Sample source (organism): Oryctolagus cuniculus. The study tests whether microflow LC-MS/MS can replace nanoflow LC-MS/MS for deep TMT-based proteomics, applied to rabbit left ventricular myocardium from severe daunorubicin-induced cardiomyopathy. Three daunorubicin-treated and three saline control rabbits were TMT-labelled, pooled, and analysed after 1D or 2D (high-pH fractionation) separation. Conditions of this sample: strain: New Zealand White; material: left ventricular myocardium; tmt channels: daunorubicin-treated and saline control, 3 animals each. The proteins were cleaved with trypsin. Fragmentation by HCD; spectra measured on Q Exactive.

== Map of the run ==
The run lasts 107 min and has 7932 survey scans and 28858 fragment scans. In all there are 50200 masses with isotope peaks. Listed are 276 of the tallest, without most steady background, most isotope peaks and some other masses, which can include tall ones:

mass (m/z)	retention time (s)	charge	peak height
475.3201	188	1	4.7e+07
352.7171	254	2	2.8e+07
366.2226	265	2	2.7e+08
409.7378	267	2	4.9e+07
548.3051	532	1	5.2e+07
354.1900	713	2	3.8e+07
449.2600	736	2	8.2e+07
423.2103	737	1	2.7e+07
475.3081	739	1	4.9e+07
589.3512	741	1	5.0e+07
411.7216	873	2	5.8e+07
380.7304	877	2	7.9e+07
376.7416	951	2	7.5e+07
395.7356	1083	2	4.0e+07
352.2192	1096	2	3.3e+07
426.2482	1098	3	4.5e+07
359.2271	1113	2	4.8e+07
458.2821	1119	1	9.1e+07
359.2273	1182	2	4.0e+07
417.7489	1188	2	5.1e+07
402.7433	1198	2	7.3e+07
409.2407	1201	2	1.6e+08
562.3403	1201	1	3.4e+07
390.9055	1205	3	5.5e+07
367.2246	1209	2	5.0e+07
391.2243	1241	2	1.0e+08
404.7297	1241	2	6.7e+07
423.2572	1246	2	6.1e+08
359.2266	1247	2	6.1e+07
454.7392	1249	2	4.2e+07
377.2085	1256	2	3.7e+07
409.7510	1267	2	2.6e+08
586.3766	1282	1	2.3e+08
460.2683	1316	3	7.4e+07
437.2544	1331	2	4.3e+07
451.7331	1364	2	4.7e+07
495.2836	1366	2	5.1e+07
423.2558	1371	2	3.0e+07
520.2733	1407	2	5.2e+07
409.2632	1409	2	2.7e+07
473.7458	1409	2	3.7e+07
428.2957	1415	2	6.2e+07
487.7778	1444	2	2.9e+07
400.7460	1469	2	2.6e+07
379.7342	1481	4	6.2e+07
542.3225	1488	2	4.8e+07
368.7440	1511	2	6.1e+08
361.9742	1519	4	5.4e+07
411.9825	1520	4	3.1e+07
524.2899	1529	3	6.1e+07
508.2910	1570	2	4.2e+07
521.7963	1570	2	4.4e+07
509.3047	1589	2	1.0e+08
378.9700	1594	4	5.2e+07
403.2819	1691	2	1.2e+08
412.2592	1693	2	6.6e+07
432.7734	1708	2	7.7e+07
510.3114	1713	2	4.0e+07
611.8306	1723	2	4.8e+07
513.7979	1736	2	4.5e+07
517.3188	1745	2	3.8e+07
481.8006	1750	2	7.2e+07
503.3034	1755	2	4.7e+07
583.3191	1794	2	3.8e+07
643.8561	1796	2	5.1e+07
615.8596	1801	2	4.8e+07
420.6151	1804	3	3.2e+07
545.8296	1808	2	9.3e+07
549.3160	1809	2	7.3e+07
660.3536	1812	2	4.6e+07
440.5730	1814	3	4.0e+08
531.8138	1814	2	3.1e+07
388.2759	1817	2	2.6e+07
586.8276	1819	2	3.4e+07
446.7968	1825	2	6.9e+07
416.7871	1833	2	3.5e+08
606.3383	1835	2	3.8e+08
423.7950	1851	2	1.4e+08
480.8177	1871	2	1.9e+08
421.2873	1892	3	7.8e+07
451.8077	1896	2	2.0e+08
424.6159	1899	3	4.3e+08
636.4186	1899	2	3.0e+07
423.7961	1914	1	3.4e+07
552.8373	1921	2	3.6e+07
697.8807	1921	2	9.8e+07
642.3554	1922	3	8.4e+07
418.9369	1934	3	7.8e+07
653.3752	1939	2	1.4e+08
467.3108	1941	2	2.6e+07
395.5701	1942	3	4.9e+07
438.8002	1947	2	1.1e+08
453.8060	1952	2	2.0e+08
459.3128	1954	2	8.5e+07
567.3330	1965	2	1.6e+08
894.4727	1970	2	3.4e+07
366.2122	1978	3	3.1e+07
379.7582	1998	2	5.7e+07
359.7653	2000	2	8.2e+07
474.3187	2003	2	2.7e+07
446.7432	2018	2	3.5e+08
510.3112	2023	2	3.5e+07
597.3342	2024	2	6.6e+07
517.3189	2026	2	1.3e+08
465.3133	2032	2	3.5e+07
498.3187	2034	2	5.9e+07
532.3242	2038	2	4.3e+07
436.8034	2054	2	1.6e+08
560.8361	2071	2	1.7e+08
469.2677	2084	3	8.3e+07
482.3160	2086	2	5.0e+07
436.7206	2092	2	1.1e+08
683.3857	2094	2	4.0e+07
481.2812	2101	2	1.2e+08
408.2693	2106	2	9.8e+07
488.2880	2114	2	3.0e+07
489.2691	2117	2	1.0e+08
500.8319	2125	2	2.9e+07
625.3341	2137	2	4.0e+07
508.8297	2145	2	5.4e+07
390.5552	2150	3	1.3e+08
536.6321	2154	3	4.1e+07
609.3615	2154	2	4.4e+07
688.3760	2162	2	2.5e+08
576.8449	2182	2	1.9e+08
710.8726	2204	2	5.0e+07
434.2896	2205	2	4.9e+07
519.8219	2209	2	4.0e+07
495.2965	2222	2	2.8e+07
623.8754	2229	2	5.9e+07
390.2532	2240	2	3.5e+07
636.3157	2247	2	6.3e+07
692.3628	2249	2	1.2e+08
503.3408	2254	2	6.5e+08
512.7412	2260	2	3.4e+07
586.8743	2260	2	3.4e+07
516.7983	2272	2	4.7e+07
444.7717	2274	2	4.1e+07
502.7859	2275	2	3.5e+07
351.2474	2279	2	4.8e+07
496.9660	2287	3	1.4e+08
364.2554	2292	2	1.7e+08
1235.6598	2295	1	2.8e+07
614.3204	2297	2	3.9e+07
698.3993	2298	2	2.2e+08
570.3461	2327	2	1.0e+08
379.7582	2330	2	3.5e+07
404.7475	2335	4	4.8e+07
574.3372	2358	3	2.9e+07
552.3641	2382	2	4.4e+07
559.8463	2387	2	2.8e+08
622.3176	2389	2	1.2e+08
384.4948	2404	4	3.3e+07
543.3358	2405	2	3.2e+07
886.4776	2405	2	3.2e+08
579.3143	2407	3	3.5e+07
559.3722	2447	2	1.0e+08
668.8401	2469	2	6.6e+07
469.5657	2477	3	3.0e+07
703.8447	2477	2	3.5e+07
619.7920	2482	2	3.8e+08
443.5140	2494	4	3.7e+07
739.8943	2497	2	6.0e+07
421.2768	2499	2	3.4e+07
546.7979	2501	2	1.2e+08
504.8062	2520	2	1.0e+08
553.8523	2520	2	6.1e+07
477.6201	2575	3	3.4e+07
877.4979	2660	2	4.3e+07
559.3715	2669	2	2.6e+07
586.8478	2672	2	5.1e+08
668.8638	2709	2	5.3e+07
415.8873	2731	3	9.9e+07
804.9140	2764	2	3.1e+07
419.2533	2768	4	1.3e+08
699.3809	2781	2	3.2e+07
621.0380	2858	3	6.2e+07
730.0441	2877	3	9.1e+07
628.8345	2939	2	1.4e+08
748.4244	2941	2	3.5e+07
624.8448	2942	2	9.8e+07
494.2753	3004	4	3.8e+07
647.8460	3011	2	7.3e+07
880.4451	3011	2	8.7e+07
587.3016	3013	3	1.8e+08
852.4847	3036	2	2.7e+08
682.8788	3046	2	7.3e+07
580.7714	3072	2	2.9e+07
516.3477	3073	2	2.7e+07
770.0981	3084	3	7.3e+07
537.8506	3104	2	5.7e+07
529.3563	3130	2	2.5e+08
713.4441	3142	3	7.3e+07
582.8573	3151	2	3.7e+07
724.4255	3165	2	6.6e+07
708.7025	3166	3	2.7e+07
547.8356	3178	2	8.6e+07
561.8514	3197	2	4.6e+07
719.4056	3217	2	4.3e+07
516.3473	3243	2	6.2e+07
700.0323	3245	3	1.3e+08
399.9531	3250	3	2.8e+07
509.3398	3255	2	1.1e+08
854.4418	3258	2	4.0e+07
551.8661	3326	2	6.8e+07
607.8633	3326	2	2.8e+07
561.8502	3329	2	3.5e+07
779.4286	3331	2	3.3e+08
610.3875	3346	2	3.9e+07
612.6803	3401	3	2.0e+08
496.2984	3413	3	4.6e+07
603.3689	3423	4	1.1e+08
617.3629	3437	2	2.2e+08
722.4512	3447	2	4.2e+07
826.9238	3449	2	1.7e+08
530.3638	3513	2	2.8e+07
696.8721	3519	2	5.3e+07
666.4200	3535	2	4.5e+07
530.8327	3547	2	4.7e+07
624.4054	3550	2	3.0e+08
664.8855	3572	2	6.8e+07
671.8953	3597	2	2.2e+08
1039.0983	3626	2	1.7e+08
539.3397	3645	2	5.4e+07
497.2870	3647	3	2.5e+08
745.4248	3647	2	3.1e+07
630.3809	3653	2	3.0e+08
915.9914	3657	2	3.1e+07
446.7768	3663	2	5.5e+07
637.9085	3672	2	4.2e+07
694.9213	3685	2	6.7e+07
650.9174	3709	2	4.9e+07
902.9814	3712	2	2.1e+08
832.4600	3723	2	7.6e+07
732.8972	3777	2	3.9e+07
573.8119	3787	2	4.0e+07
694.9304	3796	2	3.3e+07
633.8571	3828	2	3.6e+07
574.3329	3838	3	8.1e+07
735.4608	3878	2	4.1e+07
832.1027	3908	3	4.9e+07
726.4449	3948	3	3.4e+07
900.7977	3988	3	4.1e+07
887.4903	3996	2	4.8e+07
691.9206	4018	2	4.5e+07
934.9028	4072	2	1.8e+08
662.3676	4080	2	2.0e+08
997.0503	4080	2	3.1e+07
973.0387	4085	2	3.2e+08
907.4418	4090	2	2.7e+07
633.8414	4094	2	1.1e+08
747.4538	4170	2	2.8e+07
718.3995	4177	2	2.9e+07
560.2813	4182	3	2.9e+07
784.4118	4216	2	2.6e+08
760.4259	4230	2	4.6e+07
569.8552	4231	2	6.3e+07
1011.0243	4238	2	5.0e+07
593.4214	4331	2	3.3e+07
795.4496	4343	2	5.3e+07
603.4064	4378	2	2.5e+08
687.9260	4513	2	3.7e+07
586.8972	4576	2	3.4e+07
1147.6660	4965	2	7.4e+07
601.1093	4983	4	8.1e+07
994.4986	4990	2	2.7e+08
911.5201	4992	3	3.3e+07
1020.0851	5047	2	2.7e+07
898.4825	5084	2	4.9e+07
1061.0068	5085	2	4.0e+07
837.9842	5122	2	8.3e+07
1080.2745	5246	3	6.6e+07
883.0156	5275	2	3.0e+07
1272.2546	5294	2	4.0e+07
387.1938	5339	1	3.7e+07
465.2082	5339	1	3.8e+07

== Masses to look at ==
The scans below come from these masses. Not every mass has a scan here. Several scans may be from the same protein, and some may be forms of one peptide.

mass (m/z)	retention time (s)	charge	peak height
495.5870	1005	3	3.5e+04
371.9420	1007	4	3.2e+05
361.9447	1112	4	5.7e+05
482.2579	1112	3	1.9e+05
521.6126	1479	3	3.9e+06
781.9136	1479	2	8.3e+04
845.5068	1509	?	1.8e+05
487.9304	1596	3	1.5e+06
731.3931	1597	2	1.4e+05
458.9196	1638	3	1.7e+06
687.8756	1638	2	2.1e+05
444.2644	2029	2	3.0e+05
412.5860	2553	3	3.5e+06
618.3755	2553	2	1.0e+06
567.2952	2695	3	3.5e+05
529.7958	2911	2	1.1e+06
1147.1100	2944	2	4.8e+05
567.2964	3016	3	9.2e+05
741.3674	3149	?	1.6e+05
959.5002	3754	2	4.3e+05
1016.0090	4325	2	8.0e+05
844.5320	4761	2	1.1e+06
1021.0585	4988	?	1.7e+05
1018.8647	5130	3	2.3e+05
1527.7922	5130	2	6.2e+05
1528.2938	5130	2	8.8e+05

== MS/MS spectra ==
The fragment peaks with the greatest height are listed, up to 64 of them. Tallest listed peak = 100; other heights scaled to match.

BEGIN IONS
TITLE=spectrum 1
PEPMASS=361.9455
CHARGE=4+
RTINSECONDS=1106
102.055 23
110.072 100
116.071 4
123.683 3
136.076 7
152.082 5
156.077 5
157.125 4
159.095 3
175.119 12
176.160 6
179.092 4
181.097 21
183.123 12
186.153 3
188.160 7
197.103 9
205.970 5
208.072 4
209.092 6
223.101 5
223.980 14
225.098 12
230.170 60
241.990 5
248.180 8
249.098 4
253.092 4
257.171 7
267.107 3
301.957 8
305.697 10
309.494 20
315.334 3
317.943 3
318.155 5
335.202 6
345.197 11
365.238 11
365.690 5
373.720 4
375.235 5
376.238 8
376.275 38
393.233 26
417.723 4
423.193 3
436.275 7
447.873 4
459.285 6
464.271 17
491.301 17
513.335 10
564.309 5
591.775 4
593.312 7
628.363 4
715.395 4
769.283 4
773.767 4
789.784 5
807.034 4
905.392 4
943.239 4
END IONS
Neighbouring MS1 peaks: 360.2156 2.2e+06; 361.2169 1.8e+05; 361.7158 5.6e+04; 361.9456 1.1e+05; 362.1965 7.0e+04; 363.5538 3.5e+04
Matched peaks:
imm. E 102.055
imm. H 110.072
imm. Y 136.076
tag ion 230.170
a1 365.238
b4^2+ 365.690
y1 376.275
b1 393.233
y5-H2O^2+ 417.723
a2 436.275
b2 464.271
y2 491.301
b3 593.312
y3 628.363
y4 715.395
Assignment: (tmt)-YAEHSHDK(tmt)
Confidence in the match: 0.99
From: Ryanodine receptor 2 (RYR2, P30957) (or a close relative)

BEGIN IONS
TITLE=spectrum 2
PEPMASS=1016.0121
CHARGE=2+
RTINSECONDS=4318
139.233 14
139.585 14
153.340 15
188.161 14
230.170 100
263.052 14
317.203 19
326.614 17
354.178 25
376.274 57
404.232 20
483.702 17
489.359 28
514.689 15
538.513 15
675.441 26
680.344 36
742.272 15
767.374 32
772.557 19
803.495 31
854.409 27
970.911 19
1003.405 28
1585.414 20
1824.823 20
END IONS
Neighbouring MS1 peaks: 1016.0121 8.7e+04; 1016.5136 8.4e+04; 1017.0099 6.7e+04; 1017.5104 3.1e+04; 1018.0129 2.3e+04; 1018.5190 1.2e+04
Matched peaks:
tag ion 230.170
b1 317.203
int PQQ 354.178
y1 376.274
b2 404.232
y2 489.359
y3 675.441
b4 680.344
b5 767.374
y4 803.495
b6 854.409
b7 1003.405
Assignment: (tmt)-SSFESSC(mmts)PQQWIK(tmt)
Confidence in the match: 0.99
From: Cytochrome c oxidase assembly factor 6 homolog (LOC100354303, G1TDM9)

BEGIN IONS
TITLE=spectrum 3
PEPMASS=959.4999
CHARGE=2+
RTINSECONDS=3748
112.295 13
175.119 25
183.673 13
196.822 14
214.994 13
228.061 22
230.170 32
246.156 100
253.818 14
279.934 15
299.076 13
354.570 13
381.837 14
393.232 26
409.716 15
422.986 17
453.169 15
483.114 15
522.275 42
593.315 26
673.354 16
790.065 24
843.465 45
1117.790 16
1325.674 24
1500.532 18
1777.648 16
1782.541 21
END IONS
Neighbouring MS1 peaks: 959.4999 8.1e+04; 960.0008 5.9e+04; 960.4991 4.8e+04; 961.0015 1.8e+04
Matched peaks:
y1 175.119
tag ion 230.170
y2 246.156
b1 393.232
b2 522.275
b3 593.315
y7 673.354
y9 843.465
y14 1325.674
Assignment: (tmt)-YEAPQAADGLAGALDAR
Confidence in the match: 0.90
From: Target of myb1 membrane trafficking protein (TOM1, U3KM53)

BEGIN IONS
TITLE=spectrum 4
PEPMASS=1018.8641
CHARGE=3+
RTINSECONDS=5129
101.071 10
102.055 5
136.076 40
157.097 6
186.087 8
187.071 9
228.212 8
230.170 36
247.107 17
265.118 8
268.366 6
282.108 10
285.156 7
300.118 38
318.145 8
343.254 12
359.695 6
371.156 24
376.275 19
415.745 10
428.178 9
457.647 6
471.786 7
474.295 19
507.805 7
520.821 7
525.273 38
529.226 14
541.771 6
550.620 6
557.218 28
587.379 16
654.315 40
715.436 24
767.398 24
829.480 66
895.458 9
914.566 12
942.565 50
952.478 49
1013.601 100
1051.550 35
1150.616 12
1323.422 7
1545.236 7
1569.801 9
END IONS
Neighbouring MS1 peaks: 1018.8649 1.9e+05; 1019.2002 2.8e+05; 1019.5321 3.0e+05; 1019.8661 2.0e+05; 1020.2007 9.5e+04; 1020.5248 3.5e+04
Matched peaks:
imm. Q 101.071
imm. E 102.055
imm. Y 136.076
int VG 157.097
int GQ 186.087
int DA 187.071
tag ion 230.170
int YT-H2O 247.107
int YT 265.118
int PSD-H2O 282.108
int VGQ 285.156
int PSD 300.118
b1 343.254
int APSD 371.156
y1 376.275
int PSDAG 428.178
b2 474.295
y2 525.273
int PSDAGE 557.218
b3 587.379
y3 654.315
b4 715.436
y4 767.398
b5 829.480
y5 895.458
a6 914.566
b6 942.565
y6 952.478
b7 1013.601
y7 1051.550
y8 1150.616
b13 1569.801
Assignment: (tmt)-LMLQNIAPSDAGEYTAVVGQLEC(mmts)K(tmt)
Confidence in the match: 0.99
From: Titin (Q28633)

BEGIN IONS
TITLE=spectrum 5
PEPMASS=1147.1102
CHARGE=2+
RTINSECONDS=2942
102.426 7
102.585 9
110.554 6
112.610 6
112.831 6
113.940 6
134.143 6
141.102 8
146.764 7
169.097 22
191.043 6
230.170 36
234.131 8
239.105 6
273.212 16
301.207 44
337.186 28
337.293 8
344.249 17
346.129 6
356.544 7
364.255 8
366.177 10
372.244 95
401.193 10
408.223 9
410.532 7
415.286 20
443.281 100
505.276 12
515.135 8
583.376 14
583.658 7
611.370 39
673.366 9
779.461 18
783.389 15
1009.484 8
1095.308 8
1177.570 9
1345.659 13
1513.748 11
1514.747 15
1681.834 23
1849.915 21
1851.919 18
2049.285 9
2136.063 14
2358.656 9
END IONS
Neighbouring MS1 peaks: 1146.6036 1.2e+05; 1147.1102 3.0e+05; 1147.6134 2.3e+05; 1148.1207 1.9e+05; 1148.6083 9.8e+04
Matched peaks: nothing assigned
Assignment: no peptide assigned

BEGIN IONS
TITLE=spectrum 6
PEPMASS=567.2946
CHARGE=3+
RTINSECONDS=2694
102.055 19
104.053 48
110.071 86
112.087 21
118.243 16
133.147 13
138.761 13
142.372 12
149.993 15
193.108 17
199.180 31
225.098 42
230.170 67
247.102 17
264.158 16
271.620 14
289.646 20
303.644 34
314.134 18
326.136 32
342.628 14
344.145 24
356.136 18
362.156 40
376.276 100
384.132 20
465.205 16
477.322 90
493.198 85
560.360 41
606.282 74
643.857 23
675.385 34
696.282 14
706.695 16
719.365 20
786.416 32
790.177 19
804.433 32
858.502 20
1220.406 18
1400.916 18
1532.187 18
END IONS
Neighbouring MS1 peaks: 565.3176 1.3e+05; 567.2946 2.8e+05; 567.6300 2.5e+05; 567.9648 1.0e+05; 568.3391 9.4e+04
Matched peaks:
imm. E 102.055
imm. M 104.053
imm. H 110.071
b2 225.098
tag ion 230.170
b4^2+ 247.102
b5^2+ 303.644
b3-H2O 344.145
int SHM 356.136
b3 362.156
y1 376.276
a4 465.205
y2 477.322
b4 493.198
y3-CH4SO 560.360
b5 606.282
y4-CH4SO 675.385
b6 719.365
y5-CH4SO 804.433
Assignment: HSHMLLIEDM(ox)TK(tmt)
Confidence in the match: 0.99
From: Titin (Q28633)

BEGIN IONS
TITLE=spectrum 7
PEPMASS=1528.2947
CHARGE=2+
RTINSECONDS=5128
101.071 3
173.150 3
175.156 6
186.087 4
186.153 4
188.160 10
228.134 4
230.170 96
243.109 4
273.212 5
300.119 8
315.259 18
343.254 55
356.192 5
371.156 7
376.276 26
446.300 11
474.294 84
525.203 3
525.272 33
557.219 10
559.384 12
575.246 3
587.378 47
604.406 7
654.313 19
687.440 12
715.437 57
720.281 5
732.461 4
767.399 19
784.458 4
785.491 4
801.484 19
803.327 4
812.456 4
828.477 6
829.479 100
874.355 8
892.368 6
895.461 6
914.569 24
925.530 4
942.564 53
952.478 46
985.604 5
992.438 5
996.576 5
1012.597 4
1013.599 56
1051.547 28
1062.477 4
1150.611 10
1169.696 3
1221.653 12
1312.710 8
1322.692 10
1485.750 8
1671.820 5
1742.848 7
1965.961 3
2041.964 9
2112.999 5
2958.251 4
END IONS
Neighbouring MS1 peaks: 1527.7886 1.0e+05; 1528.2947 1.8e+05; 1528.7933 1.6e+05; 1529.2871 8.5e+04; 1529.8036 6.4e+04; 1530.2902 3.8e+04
Matched peaks:
imm. Q 101.071
int GQ 186.087
int NI 228.134
tag ion 230.170
int QN 243.109
int PSD 300.119
a1 315.259
b1 343.254
int LQN 356.192
int APSD 371.156
y1 376.276
a2 446.300
b2 474.294
y2 525.272
int PSDAGE 557.219
a3 559.384
b3 587.378
y3 654.313
a4 687.440
b4 715.437
y4 767.399
a5 801.484
b5-NH3 812.456
b5 829.479
y5 895.461
a6 914.569
b6-NH3 925.530
b6 942.564
y6 952.478
a7 985.604
b7-NH3 996.576
b7 1013.599
y7 1051.547
y8 1150.611
y9 1221.653
b10 1312.710
y10 1322.692
y11 1485.750
y13 1671.820
y14 1742.848
y17 2041.964
y18 2112.999
Assignment: (tmt)-LMLQNIAPSDAGEYTAVVGQLEC(mmts)K(tmt) via the M+1 peak
Confidence in the match: 0.99
From: Titin (Q28633)

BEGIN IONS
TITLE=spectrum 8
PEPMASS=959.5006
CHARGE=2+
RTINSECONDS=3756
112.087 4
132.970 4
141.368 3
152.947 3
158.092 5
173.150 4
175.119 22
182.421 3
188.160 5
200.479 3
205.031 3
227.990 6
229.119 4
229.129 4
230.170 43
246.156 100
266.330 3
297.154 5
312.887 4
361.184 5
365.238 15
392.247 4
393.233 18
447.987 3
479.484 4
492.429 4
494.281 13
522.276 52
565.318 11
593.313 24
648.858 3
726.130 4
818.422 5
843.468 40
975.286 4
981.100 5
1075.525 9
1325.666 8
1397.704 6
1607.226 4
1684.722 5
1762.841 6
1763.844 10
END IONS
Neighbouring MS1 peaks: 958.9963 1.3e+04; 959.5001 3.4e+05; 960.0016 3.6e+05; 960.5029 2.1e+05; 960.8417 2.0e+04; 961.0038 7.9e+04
The same precursor as scan 3 and at about the same time. Shared peaks include scan 3's b1, b2, b3, y1, y2 and y9.
Matched peaks:
imm. R-NH3 112.087
y1-NH3 158.092
y1 175.119
int LD 229.119
y2-NH3 229.129
tag ion 230.170
y2 246.156
int APQ 297.154
y3 361.184
a1 365.238
b1 393.233
a2 494.281
b2 522.276
a3 565.318
b3 593.313
b5 818.422
y9 843.468
b8 1075.525
Assignment: (tmt)-YEAPQAADGLAGALDAR
Confidence in the match: 0.99
From: Target of myb1 membrane trafficking protein (TOM1, U3KM53)

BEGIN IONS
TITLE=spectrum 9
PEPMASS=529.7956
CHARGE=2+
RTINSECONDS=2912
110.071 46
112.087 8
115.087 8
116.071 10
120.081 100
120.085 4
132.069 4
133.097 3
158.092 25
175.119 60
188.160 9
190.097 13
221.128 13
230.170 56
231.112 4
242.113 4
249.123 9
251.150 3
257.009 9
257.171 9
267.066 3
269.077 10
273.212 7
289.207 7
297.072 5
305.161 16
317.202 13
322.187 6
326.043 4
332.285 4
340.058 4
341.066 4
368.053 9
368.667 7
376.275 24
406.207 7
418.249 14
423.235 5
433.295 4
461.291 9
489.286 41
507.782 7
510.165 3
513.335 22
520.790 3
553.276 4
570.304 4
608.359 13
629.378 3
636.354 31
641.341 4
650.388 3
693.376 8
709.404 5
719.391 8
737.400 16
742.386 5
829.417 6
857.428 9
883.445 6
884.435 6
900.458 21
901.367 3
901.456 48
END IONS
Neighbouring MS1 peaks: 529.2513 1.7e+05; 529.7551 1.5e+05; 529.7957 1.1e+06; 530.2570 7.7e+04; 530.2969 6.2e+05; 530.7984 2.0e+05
Matched peaks:
imm. R-NH3 112.087
imm. F 120.081
y1-NH3 158.092
y1 175.119
int FT-CO 221.128
tag ion 230.170
int FT-H2O 231.112
int FT 249.123
a1 289.207
y2-NH3 305.161
b1 317.202
y2 322.187
y3-NH3 406.207
b2 418.249
y3 423.235
a3 461.291
b3 489.286
parent-H2O^2+ 520.790
y4-NH3 553.276
y4 570.304
a4 608.359
b4 636.354
y5 641.341
a5 709.404
b5-H2O 719.391
b5 737.400
y6 742.386
Assignment: (tmt)-STAFTFR
Confidence in the match: 0.99
From: Ryanodine receptor 2 (RYR2, P30957)

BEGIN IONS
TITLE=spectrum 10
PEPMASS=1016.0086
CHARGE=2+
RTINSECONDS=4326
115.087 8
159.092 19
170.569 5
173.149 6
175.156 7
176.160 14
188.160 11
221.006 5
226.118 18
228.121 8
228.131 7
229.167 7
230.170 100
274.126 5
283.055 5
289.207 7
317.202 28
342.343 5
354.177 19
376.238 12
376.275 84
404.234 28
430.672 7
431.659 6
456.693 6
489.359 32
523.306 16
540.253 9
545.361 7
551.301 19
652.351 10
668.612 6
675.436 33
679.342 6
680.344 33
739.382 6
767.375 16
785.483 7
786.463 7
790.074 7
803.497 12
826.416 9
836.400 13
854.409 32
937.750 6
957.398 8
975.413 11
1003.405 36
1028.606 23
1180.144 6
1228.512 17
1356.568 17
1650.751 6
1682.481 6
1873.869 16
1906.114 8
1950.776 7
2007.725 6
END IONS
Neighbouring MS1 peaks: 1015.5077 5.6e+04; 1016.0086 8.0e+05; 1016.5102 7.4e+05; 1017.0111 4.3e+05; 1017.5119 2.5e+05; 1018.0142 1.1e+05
The same precursor as scan 2 and at about the same time. Shared peaks include that scan's b4, b5, b6, b7, y1, y2, y3 and y4.
Matched peaks:
imm. W 159.092
int PQ 226.118
tag ion 230.170
a1 289.207
b1 317.202
int PQQ 354.177
a2 376.238
y1 376.275
b2 404.234
y2 489.359
a3 523.306
int PQQW 540.253
b3 551.301
a4 652.351
y3 675.436
b4 680.344
a5 739.382
b5 767.375
y4-H2O 785.483
y4-NH3 786.463
y4 803.497
a6 826.416
b6-H2O 836.400
b6 854.409
a7 975.413
b7 1003.405
y6 1028.606
b9 1228.512
b10 1356.568
Assignment: (tmt)-SSFESSC(mmts)PQQWIK(tmt)
Confidence in the match: 0.99
From: Cytochrome c oxidase assembly factor 6 homolog (LOC100354303, G1TDM9)

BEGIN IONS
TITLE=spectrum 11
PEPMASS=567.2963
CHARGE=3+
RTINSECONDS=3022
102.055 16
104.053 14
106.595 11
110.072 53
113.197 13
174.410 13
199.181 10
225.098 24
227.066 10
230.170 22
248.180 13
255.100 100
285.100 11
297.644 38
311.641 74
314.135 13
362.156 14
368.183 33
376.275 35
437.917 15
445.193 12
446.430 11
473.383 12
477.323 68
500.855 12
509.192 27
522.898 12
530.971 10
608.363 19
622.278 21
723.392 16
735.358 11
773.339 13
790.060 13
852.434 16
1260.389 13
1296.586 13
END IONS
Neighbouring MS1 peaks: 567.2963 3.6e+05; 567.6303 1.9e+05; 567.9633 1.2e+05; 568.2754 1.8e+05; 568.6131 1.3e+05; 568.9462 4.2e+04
Same precursor as scan 6, but 5 min later. A modification may sit on another residue here, which would move the fragments between the two sites. Recurring here: scan 6's b2, b3, y1 and y2.
Matched peaks:
imm. E 102.055
imm. M 104.053
imm. H 110.072
b2 225.098
tag ion 230.170
b4^2+ 255.100
int HM(ox) 285.100
b5^2+ 311.641
b3 362.156
b6^2+ 368.183
y1 376.275
b4-CH4SO 445.193
y2 477.323
b4 509.192
y3 608.363
b5 622.278
y4 723.392
b6 735.358
y5 852.434
Assignment: HSHM(ox)LLIEDMTK(tmt)
Confidence in the match: 0.98
From: Titin (Q28633)

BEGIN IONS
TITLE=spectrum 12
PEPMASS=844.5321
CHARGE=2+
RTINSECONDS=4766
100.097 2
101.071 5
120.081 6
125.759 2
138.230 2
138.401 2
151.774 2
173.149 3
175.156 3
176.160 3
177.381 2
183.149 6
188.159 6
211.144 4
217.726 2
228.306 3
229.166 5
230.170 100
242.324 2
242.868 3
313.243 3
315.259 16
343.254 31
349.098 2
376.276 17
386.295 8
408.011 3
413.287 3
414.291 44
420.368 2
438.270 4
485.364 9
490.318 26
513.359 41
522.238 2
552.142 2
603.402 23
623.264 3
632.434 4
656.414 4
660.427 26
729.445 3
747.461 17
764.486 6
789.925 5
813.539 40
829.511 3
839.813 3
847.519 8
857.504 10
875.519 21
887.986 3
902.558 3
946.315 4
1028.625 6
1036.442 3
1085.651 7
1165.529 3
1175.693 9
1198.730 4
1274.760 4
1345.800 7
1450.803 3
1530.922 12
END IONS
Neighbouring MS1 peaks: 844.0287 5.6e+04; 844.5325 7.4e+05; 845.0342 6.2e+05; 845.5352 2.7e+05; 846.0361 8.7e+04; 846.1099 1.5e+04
Matched peaks:
imm. Q 101.071
imm. F 120.081
int PI-CO 183.149
int PI 211.144
tag ion 230.170
a1 315.259
b1 343.254
y1 376.276
a2 386.295
b2 414.291
int PIIN 438.270
a3 485.364
y2 490.318
b3 513.359
y3 603.402
a4 632.434
b4 660.427
b5-H2O 729.445
b5 747.461
y5 813.539
a6 847.519
b6-H2O 857.504
b6 875.519
y7 1028.625
b8 1085.651
y8 1175.693
b9 1198.730
y9 1274.760
y10 1345.800
Assignment: (tmt)-LAVFSQPIINK(tmt)
Confidence in the match: 0.99
From: Ryanodine receptor 2 (RYR2, P30957)

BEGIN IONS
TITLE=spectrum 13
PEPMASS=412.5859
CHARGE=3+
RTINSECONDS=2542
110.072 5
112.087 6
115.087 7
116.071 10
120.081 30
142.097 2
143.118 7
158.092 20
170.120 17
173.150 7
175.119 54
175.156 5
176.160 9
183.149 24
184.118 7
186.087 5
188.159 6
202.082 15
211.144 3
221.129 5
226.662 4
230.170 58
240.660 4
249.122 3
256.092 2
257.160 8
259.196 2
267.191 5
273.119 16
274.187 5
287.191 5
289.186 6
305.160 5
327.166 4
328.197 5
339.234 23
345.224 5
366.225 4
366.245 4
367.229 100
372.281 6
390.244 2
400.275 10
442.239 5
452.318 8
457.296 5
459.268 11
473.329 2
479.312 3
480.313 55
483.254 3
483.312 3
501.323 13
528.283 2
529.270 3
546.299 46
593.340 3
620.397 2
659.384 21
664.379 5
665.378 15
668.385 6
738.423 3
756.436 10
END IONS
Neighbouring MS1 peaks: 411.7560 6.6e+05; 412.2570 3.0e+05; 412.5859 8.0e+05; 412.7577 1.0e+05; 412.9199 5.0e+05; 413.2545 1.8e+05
Matched peaks:
imm. H 110.072
imm. R-NH3 112.087
y1-NH3 158.092
y1 175.119
int LP-CO 183.149
b1^2+ 184.118
int NA 186.087
int SN 202.082
int LP 211.144
tag ion 230.170
b2^2+ 240.660
y2-NH3 257.160
int SNA 273.119
y2 274.187
b3^2+ 289.186
y3-NH3 328.197
a1 339.234
y3 345.224
b1 367.229
y4-NH3 442.239
a2 452.318
y4 459.268
b2 480.313
int PLSNA 483.254
y5-H2O 528.283
y5-NH3 529.270
y5 546.299
y6 659.384
y7-H2O 738.423
y7 756.436
Assignment: (tmt)-HLPLSNAVR
Confidence in the match: 0.99
From: Titin (Q28633)

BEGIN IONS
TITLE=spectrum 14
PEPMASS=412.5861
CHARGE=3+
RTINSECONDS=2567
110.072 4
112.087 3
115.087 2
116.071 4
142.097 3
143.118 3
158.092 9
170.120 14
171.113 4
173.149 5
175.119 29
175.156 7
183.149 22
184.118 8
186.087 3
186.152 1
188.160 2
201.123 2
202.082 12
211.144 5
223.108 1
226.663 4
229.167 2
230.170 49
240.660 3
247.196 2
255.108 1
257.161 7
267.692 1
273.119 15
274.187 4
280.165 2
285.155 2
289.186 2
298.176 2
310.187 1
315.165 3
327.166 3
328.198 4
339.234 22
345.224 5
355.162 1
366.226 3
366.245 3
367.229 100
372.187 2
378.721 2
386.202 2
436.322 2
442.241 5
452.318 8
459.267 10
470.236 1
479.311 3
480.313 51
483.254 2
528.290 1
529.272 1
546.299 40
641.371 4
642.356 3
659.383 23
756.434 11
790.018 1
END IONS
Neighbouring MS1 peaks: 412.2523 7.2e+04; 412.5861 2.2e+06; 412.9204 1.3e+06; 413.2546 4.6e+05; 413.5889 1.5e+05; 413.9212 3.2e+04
Same precursor as scan 13 and at about the same time. Recurring here: that scan's b3^2+, y1, y2, y3, y4, y5, y6 and y7.
Matched peaks:
imm. H 110.072
imm. R-NH3 112.087
int AV-CO 143.118
y1-NH3 158.092
int AV 171.113
y1 175.119
int LP-CO 183.149
b1^2+ 184.118
int NA 186.087
int LS 201.123
int SN 202.082
int LP 211.144
tag ion 230.170
b2^2+ 240.660
int SNA-H2O 255.108
y2-NH3 257.161
int SNA 273.119
y2 274.187
int PLS-H2O 280.165
int NAV 285.155
b3^2+ 289.186
int PLS 298.176
int LSN 315.165
y3-NH3 328.198
a1 339.234
y3 345.224
b1 367.229
int SNAV 372.187
y7^2+ 378.721
int LSNA 386.202
y4-NH3 442.241
a2 452.318
y4 459.267
b2 480.313
int PLSNA 483.254
y5-H2O 528.290
y5-NH3 529.272
y5 546.299
y6-H2O 641.371
y6-NH3 642.356
y6 659.383
y7 756.434
Assignment: (tmt)-HLPLSNAVR
Confidence in the match: 0.99
From: Titin (Q28633)

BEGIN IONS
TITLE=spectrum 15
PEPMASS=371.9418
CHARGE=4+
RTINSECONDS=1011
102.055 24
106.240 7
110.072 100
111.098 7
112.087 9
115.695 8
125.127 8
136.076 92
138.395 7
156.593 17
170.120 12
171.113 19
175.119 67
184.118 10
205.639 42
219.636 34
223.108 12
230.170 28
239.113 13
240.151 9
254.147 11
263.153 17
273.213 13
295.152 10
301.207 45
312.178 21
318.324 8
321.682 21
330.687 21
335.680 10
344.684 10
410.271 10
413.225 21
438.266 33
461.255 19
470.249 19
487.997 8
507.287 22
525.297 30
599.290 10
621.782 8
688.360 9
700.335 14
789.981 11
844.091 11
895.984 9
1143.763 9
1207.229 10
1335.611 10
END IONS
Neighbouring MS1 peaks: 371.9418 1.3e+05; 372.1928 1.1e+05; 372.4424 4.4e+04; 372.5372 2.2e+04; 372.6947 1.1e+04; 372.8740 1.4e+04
Matched peaks:
imm. E 102.055
imm. H 110.072
imm. R-NH3 112.087
imm. Y 136.076
y2^2+ 156.593
y1 175.119
b2^2+ 219.636
tag ion 230.170
int TH 239.113
b3-H2O^2+ 254.147
b3^2+ 263.153
a1 273.213
y2-NH3 295.152
b1 301.207
y2 312.178
b4-H2O^2+ 335.680
b4^2+ 344.684
a2 410.271
y3 413.225
b2 438.266
y4 470.249
b3-H2O 507.287
b3 525.297
y5 599.290
b4 688.360
y6 700.335
Assignment: (tmt)-AHSYPTEGTHR
Confidence in the match: 0.99
From: NIF3-like protein 1 (NIF3L1, G1SZS0)

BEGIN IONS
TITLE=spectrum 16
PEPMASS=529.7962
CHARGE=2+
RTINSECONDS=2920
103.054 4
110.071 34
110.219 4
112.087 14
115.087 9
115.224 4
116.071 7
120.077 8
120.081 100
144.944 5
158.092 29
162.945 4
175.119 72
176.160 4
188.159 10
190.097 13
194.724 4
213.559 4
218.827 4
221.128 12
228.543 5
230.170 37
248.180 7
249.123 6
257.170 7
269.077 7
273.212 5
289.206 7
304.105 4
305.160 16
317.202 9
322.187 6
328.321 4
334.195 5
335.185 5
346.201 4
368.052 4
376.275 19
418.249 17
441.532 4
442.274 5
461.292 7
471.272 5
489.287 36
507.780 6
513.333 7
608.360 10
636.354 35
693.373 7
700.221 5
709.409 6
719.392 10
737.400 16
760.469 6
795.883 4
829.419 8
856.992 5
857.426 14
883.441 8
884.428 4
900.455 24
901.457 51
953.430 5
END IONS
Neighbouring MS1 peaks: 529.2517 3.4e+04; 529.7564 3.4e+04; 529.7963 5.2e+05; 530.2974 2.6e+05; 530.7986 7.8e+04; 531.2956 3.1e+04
The same precursor as scan 9 and at about the same time. Shared peaks include scan 9's b1, b2, b3, b4, b5, y1 and y2.
Matched peaks:
imm. R-NH3 112.087
imm. F 120.081
y1-NH3 158.092
y1 175.119
int FT-CO 221.128
tag ion 230.170
int FT 249.123
a1 289.206
y2-NH3 305.160
b1 317.202
y2 322.187
b2 418.249
a3 461.292
b3-H2O 471.272
b3 489.287
a4 608.360
b4 636.354
a5 709.409
b5-H2O 719.392
b5 737.400
Assignment: (tmt)-STAFTFR
Confidence in the match: 0.95
From: Ryanodine receptor 2 (RYR2, P30957)

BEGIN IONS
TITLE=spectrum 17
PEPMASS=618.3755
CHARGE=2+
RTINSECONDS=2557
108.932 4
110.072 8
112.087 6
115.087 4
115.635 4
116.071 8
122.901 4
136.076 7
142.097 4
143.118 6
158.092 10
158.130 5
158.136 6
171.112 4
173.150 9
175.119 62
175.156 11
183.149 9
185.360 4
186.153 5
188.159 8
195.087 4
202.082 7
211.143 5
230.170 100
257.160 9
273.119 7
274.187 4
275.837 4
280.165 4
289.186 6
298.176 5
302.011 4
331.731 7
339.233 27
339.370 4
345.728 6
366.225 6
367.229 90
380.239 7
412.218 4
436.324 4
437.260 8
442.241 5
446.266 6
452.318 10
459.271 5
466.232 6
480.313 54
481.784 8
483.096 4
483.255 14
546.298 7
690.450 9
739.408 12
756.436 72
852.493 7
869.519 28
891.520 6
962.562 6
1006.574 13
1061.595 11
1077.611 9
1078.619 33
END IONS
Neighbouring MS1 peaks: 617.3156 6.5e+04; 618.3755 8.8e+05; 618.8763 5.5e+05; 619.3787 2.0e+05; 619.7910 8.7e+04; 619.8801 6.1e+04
Same neutral mass as scan 14, in a different charge state and at about the same time. Shared peaks include that scan's b1, b2, y1, y2, y4, y5 and y7.
Matched peaks:
imm. H 110.072
imm. R-NH3 112.087
int AV-CO 143.118
y1-NH3 158.092
int AV 171.112
y1 175.119
int LP-CO 183.149
int SN 202.082
int LP 211.143
tag ion 230.170
y2-NH3 257.160
int SNA 273.119
y2 274.187
int PLS-H2O 280.165
int PLS 298.176
a1 339.233
b4^2+ 345.728
b1 367.229
b5-H2O^2+ 380.239
int PLSN 412.218
b6-H2O^2+ 437.260
y4-NH3 442.241
b6^2+ 446.266
a2 452.318
y4 459.271
b2 480.313
b7^2+ 481.784
int PLSNA 483.255
y5 546.298
b4 690.450
y7-NH3 739.408
y7 756.436
y8-NH3 852.493
y8 869.519
b6 891.520
b7 962.562
Assignment: (tmt)-HLPLSNAVR
Confidence in the match: 0.99
From: Titin (Q28633)

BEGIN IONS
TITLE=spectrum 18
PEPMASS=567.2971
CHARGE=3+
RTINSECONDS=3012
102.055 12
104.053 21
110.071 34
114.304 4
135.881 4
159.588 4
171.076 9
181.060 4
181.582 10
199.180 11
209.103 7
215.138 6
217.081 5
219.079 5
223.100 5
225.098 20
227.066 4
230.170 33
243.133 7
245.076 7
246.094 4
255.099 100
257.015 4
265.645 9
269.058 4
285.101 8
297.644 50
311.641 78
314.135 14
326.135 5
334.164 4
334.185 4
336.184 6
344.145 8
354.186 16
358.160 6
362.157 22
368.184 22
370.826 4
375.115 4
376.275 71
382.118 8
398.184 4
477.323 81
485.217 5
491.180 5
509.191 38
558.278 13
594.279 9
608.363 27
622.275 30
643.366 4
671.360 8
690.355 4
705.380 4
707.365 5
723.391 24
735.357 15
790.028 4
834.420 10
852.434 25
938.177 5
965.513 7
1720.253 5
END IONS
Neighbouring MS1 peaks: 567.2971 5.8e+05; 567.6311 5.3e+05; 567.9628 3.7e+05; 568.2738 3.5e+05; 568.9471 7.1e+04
Same precursor as scan 11 and at about the same time. Shared peaks include that scan's b5^2+, b6, b6^2+, y1, y2, y3, y4 and y5.
Matched peaks:
imm. E 102.055
imm. M 104.053
imm. H 110.071
b3^2+ 181.582
int IE-CO 215.138
int ED-CO 217.081
b2 225.098
int ED-H2O 227.066
tag ion 230.170
int IE 243.133
int ED 245.076
b4-H2O^2+ 246.094
b4^2+ 255.099
int HM(ox) 285.101
b5^2+ 311.641
a3 334.164
b3-H2O 344.145
int IED 358.160
b3 362.157
b6^2+ 368.184
y1 376.275
int HM(ox)L 398.184
y2 477.323
int SHM(ox)L 485.217
b4-H2O 491.180
b4 509.191
b5-CH4SO 558.278
a5 594.279
y3 608.363
b5 622.275
b6-CH4SO 671.360
y4-H2O 705.380
a6 707.365
y4 723.391
b6 735.357
y5-H2O 834.420
y5 852.434
y6 965.513
Assignment: HSHM(ox)LLIEDMTK(tmt)
Confidence in the match: 0.99
From: Titin (Q28633)

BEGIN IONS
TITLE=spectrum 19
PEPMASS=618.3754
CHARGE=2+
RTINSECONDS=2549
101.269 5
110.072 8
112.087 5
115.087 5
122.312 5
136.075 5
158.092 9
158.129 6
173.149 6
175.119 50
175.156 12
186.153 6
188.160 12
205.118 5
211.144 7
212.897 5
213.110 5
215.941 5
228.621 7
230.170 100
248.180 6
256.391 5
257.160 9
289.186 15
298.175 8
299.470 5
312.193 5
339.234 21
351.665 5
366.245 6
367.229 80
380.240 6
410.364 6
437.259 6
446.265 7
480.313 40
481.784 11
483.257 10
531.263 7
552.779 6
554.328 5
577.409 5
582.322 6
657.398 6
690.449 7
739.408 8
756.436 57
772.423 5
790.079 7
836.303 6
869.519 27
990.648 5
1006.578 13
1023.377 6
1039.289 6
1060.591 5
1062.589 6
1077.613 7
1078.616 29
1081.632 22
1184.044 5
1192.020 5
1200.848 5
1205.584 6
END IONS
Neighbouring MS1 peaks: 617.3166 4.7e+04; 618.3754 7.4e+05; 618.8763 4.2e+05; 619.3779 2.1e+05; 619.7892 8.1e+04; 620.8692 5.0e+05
The same precursor as scan 17 and at about the same time. The peaks in common include that scan's b1, b2, b4, b6^2+, b7^2+, y1, y7 and y8.
Matched peaks:
imm. H 110.072
imm. R-NH3 112.087
y1-NH3 158.092
y1 175.119
int LP 211.144
tag ion 230.170
y2-NH3 257.160
int PLS 298.175
a1 339.234
b1 367.229
b5-H2O^2+ 380.240
b6-H2O^2+ 437.259
b6^2+ 446.265
b2 480.313
b7^2+ 481.784
int PLSNA 483.257
int PLSNAV 582.322
b4 690.449
y7-NH3 739.408
y7 756.436
y8 869.519
Assignment: (tmt)-HLPLSNAVR
Confidence in the match: 0.98
From: Titin (Q28633)

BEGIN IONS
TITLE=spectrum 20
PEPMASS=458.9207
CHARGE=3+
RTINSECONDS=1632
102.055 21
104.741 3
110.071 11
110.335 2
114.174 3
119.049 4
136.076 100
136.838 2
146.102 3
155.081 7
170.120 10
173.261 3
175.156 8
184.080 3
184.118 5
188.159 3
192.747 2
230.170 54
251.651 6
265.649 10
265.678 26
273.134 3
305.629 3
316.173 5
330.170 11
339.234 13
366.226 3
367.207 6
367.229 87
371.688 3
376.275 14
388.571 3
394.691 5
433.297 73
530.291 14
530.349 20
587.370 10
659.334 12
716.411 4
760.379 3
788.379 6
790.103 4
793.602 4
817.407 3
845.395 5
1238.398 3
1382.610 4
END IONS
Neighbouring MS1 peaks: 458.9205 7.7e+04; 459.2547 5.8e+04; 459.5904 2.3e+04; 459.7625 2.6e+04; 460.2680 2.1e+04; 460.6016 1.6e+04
Matched peaks:
imm. E 102.055
imm. H 110.071
imm. Y 136.076
int GP 155.081
b1^2+ 184.118
tag ion 230.170
b2^2+ 265.649
y3^2+ 265.678
b3^2+ 330.170
a1 339.234
b1 367.229
y1 376.275
b4^2+ 394.691
y2 433.297
b2 530.291
y3 530.349
y4 587.370
b3 659.334
y5 716.411
a4 760.379
b4 788.379
a5 817.407
b5 845.395
Assignment: (tmt)-HYEEGPGK(tmt)
Confidence in the match: 0.99
From: Cytochrome c oxidase subunit 7C, mitochondrial (LOC108175479, A0A5F9DSP5)

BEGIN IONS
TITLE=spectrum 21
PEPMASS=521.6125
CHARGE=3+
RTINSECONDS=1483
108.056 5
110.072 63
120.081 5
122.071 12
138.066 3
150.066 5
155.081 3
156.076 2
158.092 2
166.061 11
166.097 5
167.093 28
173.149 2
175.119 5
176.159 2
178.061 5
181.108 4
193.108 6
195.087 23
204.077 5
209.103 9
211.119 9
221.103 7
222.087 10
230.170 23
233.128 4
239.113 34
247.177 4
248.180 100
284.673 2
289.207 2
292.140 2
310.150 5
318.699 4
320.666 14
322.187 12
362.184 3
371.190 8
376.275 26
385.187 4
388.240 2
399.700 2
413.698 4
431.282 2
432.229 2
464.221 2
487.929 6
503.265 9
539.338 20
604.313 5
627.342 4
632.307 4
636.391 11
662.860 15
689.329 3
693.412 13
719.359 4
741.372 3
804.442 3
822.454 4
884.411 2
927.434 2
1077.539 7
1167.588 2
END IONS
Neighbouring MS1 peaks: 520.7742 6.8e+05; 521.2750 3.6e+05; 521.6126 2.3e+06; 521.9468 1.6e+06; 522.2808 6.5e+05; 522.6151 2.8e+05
Matched peaks:
imm. H 110.072
tag ion 230.170
y3^2+ 318.699
b5-H2O^2+ 362.184
b5^2+ 371.190
y1 376.275
b7^2+ 464.221
y2 539.338
y3 636.391
y4 693.412
b5 741.372
y5-H2O 804.442
y5 822.454
b7 927.434
y8-H2O 1077.539
Assignment: (tmt)-THASDEGPYK(tmt)
Confidence in the match: 0.99
From: Titin (Q28633)

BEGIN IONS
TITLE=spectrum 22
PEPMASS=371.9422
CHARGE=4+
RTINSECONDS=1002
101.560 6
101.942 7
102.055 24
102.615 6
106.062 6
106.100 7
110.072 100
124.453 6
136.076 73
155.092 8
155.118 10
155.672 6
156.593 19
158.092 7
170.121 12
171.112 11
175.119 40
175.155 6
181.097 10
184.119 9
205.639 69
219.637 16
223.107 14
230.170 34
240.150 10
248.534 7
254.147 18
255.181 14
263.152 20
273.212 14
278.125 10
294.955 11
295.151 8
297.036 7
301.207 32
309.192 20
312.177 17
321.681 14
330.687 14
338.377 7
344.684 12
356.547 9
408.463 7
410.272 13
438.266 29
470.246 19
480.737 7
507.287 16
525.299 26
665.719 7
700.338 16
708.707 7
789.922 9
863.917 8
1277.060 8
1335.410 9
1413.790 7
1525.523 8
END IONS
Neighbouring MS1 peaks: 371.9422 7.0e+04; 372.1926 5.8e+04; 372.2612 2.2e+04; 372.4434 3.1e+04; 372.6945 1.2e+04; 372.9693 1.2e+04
The same precursor as scan 15 and at about the same time. Recurring here: that scan's b3, b3^2+, b4^2+, y1, y2, y2^2+, y4 and y6.
Matched peaks:
imm. E 102.055
imm. H 110.072
imm. Y 136.076
y2^2+ 156.593
y1-NH3 158.092
y1 175.119
b2^2+ 219.637
tag ion 230.170
b3-H2O^2+ 254.147
b3^2+ 263.152
a1 273.212
y2-NH3 295.151
b1 301.207
y2 312.177
b4^2+ 344.684
a2 410.272
b2 438.266
y4 470.246
b3-H2O 507.287
b3 525.299
y6 700.338
Assignment: (tmt)-AHSYPTEGTHR
Confidence in the match: 0.99
From: NIF3-like protein 1 (NIF3L1, G1SZS0)

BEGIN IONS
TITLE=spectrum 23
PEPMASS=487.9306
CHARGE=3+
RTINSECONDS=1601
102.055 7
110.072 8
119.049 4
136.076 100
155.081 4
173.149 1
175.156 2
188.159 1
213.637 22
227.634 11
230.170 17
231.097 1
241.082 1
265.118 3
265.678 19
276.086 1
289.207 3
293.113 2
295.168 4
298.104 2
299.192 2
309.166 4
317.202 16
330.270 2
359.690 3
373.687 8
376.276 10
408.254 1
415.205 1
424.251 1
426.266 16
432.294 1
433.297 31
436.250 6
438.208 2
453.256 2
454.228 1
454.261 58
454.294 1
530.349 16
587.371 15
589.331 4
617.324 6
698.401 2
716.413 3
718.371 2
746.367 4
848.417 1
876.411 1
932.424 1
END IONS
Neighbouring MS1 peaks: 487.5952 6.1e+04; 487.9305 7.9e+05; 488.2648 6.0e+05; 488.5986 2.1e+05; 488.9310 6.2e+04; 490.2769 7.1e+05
Against scan 20, the neutral mass is about 87.03 Da heavier. The peaks in common include scan 20's y1, y2, y3, y3^2+, y4 and y5. Moved by the same mass, divided by the ion's charge: that scan's b1 to 454.261 (b2 here), b1^2+ to 227.634 (b2^2+ here), b2 to 617.324 (b3 here), b2^2+ to 309.166 (b3^2+ here), b3 to 746.367 (b4 here).
Matched peaks:
imm. E 102.055
imm. H 110.072
imm. Y 136.076
int GP 155.081
b2^2+ 227.634
tag ion 230.170
int YE-CO 265.118
y3^2+ 265.678
a1 289.207
int YE 293.113
b3^2+ 309.166
b1 317.202
b4^2+ 373.687
y1 376.276
a2 426.266
y2 433.297
b2-H2O 436.250
b5^2+ 438.208
b2 454.261
y3 530.349
y4 587.371
a3 589.331
b3 617.324
y5-H2O 698.401
y5 716.413
a4 718.371
b4 746.367
b6 932.424
Assignment: (tmt)-SHYEEGPGK(tmt)
Confidence in the match: 0.99
From: Cytochrome c oxidase subunit 7C, mitochondrial (LOC108175479, A0A5F9DSP5)

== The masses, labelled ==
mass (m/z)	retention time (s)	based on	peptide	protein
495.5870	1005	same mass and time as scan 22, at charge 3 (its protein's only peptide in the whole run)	(tmt)-AHSYPTEGTHR	NIF3L1 (rests on one peptide)
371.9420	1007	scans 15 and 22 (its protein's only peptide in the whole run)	(tmt)-AHSYPTEGTHR	NIF3L1 (rests on one peptide)
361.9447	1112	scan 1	(tmt)-YAEHSHDK(tmt)	RYR2 (or a close relative)
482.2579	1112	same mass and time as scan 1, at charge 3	(tmt)-YAEHSHDK(tmt)	RYR2 (or a close relative)
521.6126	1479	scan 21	(tmt)-THASDEGPYK(tmt)	Titin (Q28633)
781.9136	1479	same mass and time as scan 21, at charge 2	(tmt)-THASDEGPYK(tmt)	Titin (Q28633)
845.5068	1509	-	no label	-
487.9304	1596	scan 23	(tmt)-SHYEEGPGK(tmt)	Cytochrome c oxidase subunit 7C, mitochondrial (A0A5F9DSP5)
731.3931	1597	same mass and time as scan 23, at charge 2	(tmt)-SHYEEGPGK(tmt)	Cytochrome c oxidase subunit 7C, mitochondrial (A0A5F9DSP5)
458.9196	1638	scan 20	(tmt)-HYEEGPGK(tmt)	Cytochrome c oxidase subunit 7C, mitochondrial (A0A5F9DSP5)
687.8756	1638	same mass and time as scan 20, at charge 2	(tmt)-HYEEGPGK(tmt)	Cytochrome c oxidase subunit 7C, mitochondrial (A0A5F9DSP5)
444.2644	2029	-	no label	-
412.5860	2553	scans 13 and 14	(tmt)-HLPLSNAVR	Titin (Q28633)
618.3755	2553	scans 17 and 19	(tmt)-HLPLSNAVR	Titin (Q28633)
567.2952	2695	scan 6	HSHMLLIEDM(ox)TK(tmt)	Titin (Q28633)
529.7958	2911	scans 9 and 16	(tmt)-STAFTFR	RYR2
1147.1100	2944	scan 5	no label	-
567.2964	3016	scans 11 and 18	HSHM(ox)LLIEDMTK(tmt)	Titin (Q28633)
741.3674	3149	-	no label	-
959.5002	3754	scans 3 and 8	(tmt)-YEAPQAADGLAGALDAR	TOM1
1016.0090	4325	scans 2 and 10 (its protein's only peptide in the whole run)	(tmt)-SSFESSC(mmts)PQQWIK(tmt)	Cytochrome c oxidase assembly factor 6 homolog (G1TDM9) (rests on one peptide)
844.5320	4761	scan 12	(tmt)-LAVFSQPIINK(tmt)	RYR2
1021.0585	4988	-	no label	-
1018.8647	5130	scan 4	(tmt)-LMLQNIAPSDAGEYTAVVGQLEC(mmts)K(tmt)	Titin (Q28633)
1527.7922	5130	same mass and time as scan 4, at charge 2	(tmt)-LMLQNIAPSDAGEYTAVVGQLEC(mmts)K(tmt)	Titin (Q28633)
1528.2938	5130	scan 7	(tmt)-LMLQNIAPSDAGEYTAVVGQLEC(mmts)K(tmt) via the M+1 peak	Titin (Q28633)

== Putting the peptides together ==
- Scans 1, 9, 12 and 16: 3 peptides of Ryanodine receptor 2 (RYR2, P30957). These scans cover residues 326-332, 2725-2732 and 3300-3310 of its 4969 residues. 1 of the peptides could also come from a close relative.
- Scans 4, 6, 7, 11, 13, 14, 17, 18, 19 and 21: 4 peptides of Titin (Q28633). These scans cover residues 1135-1146, 1234-1243, 1385-1393 and 1578-1601 of its 1802 residues.
- Scans 20 and 23: 2 peptides of Cytochrome c oxidase subunit 7C, mitochondrial (LOC108175479, A0A5F9DSP5). These scans cover residues 17-25 of its 63 residues.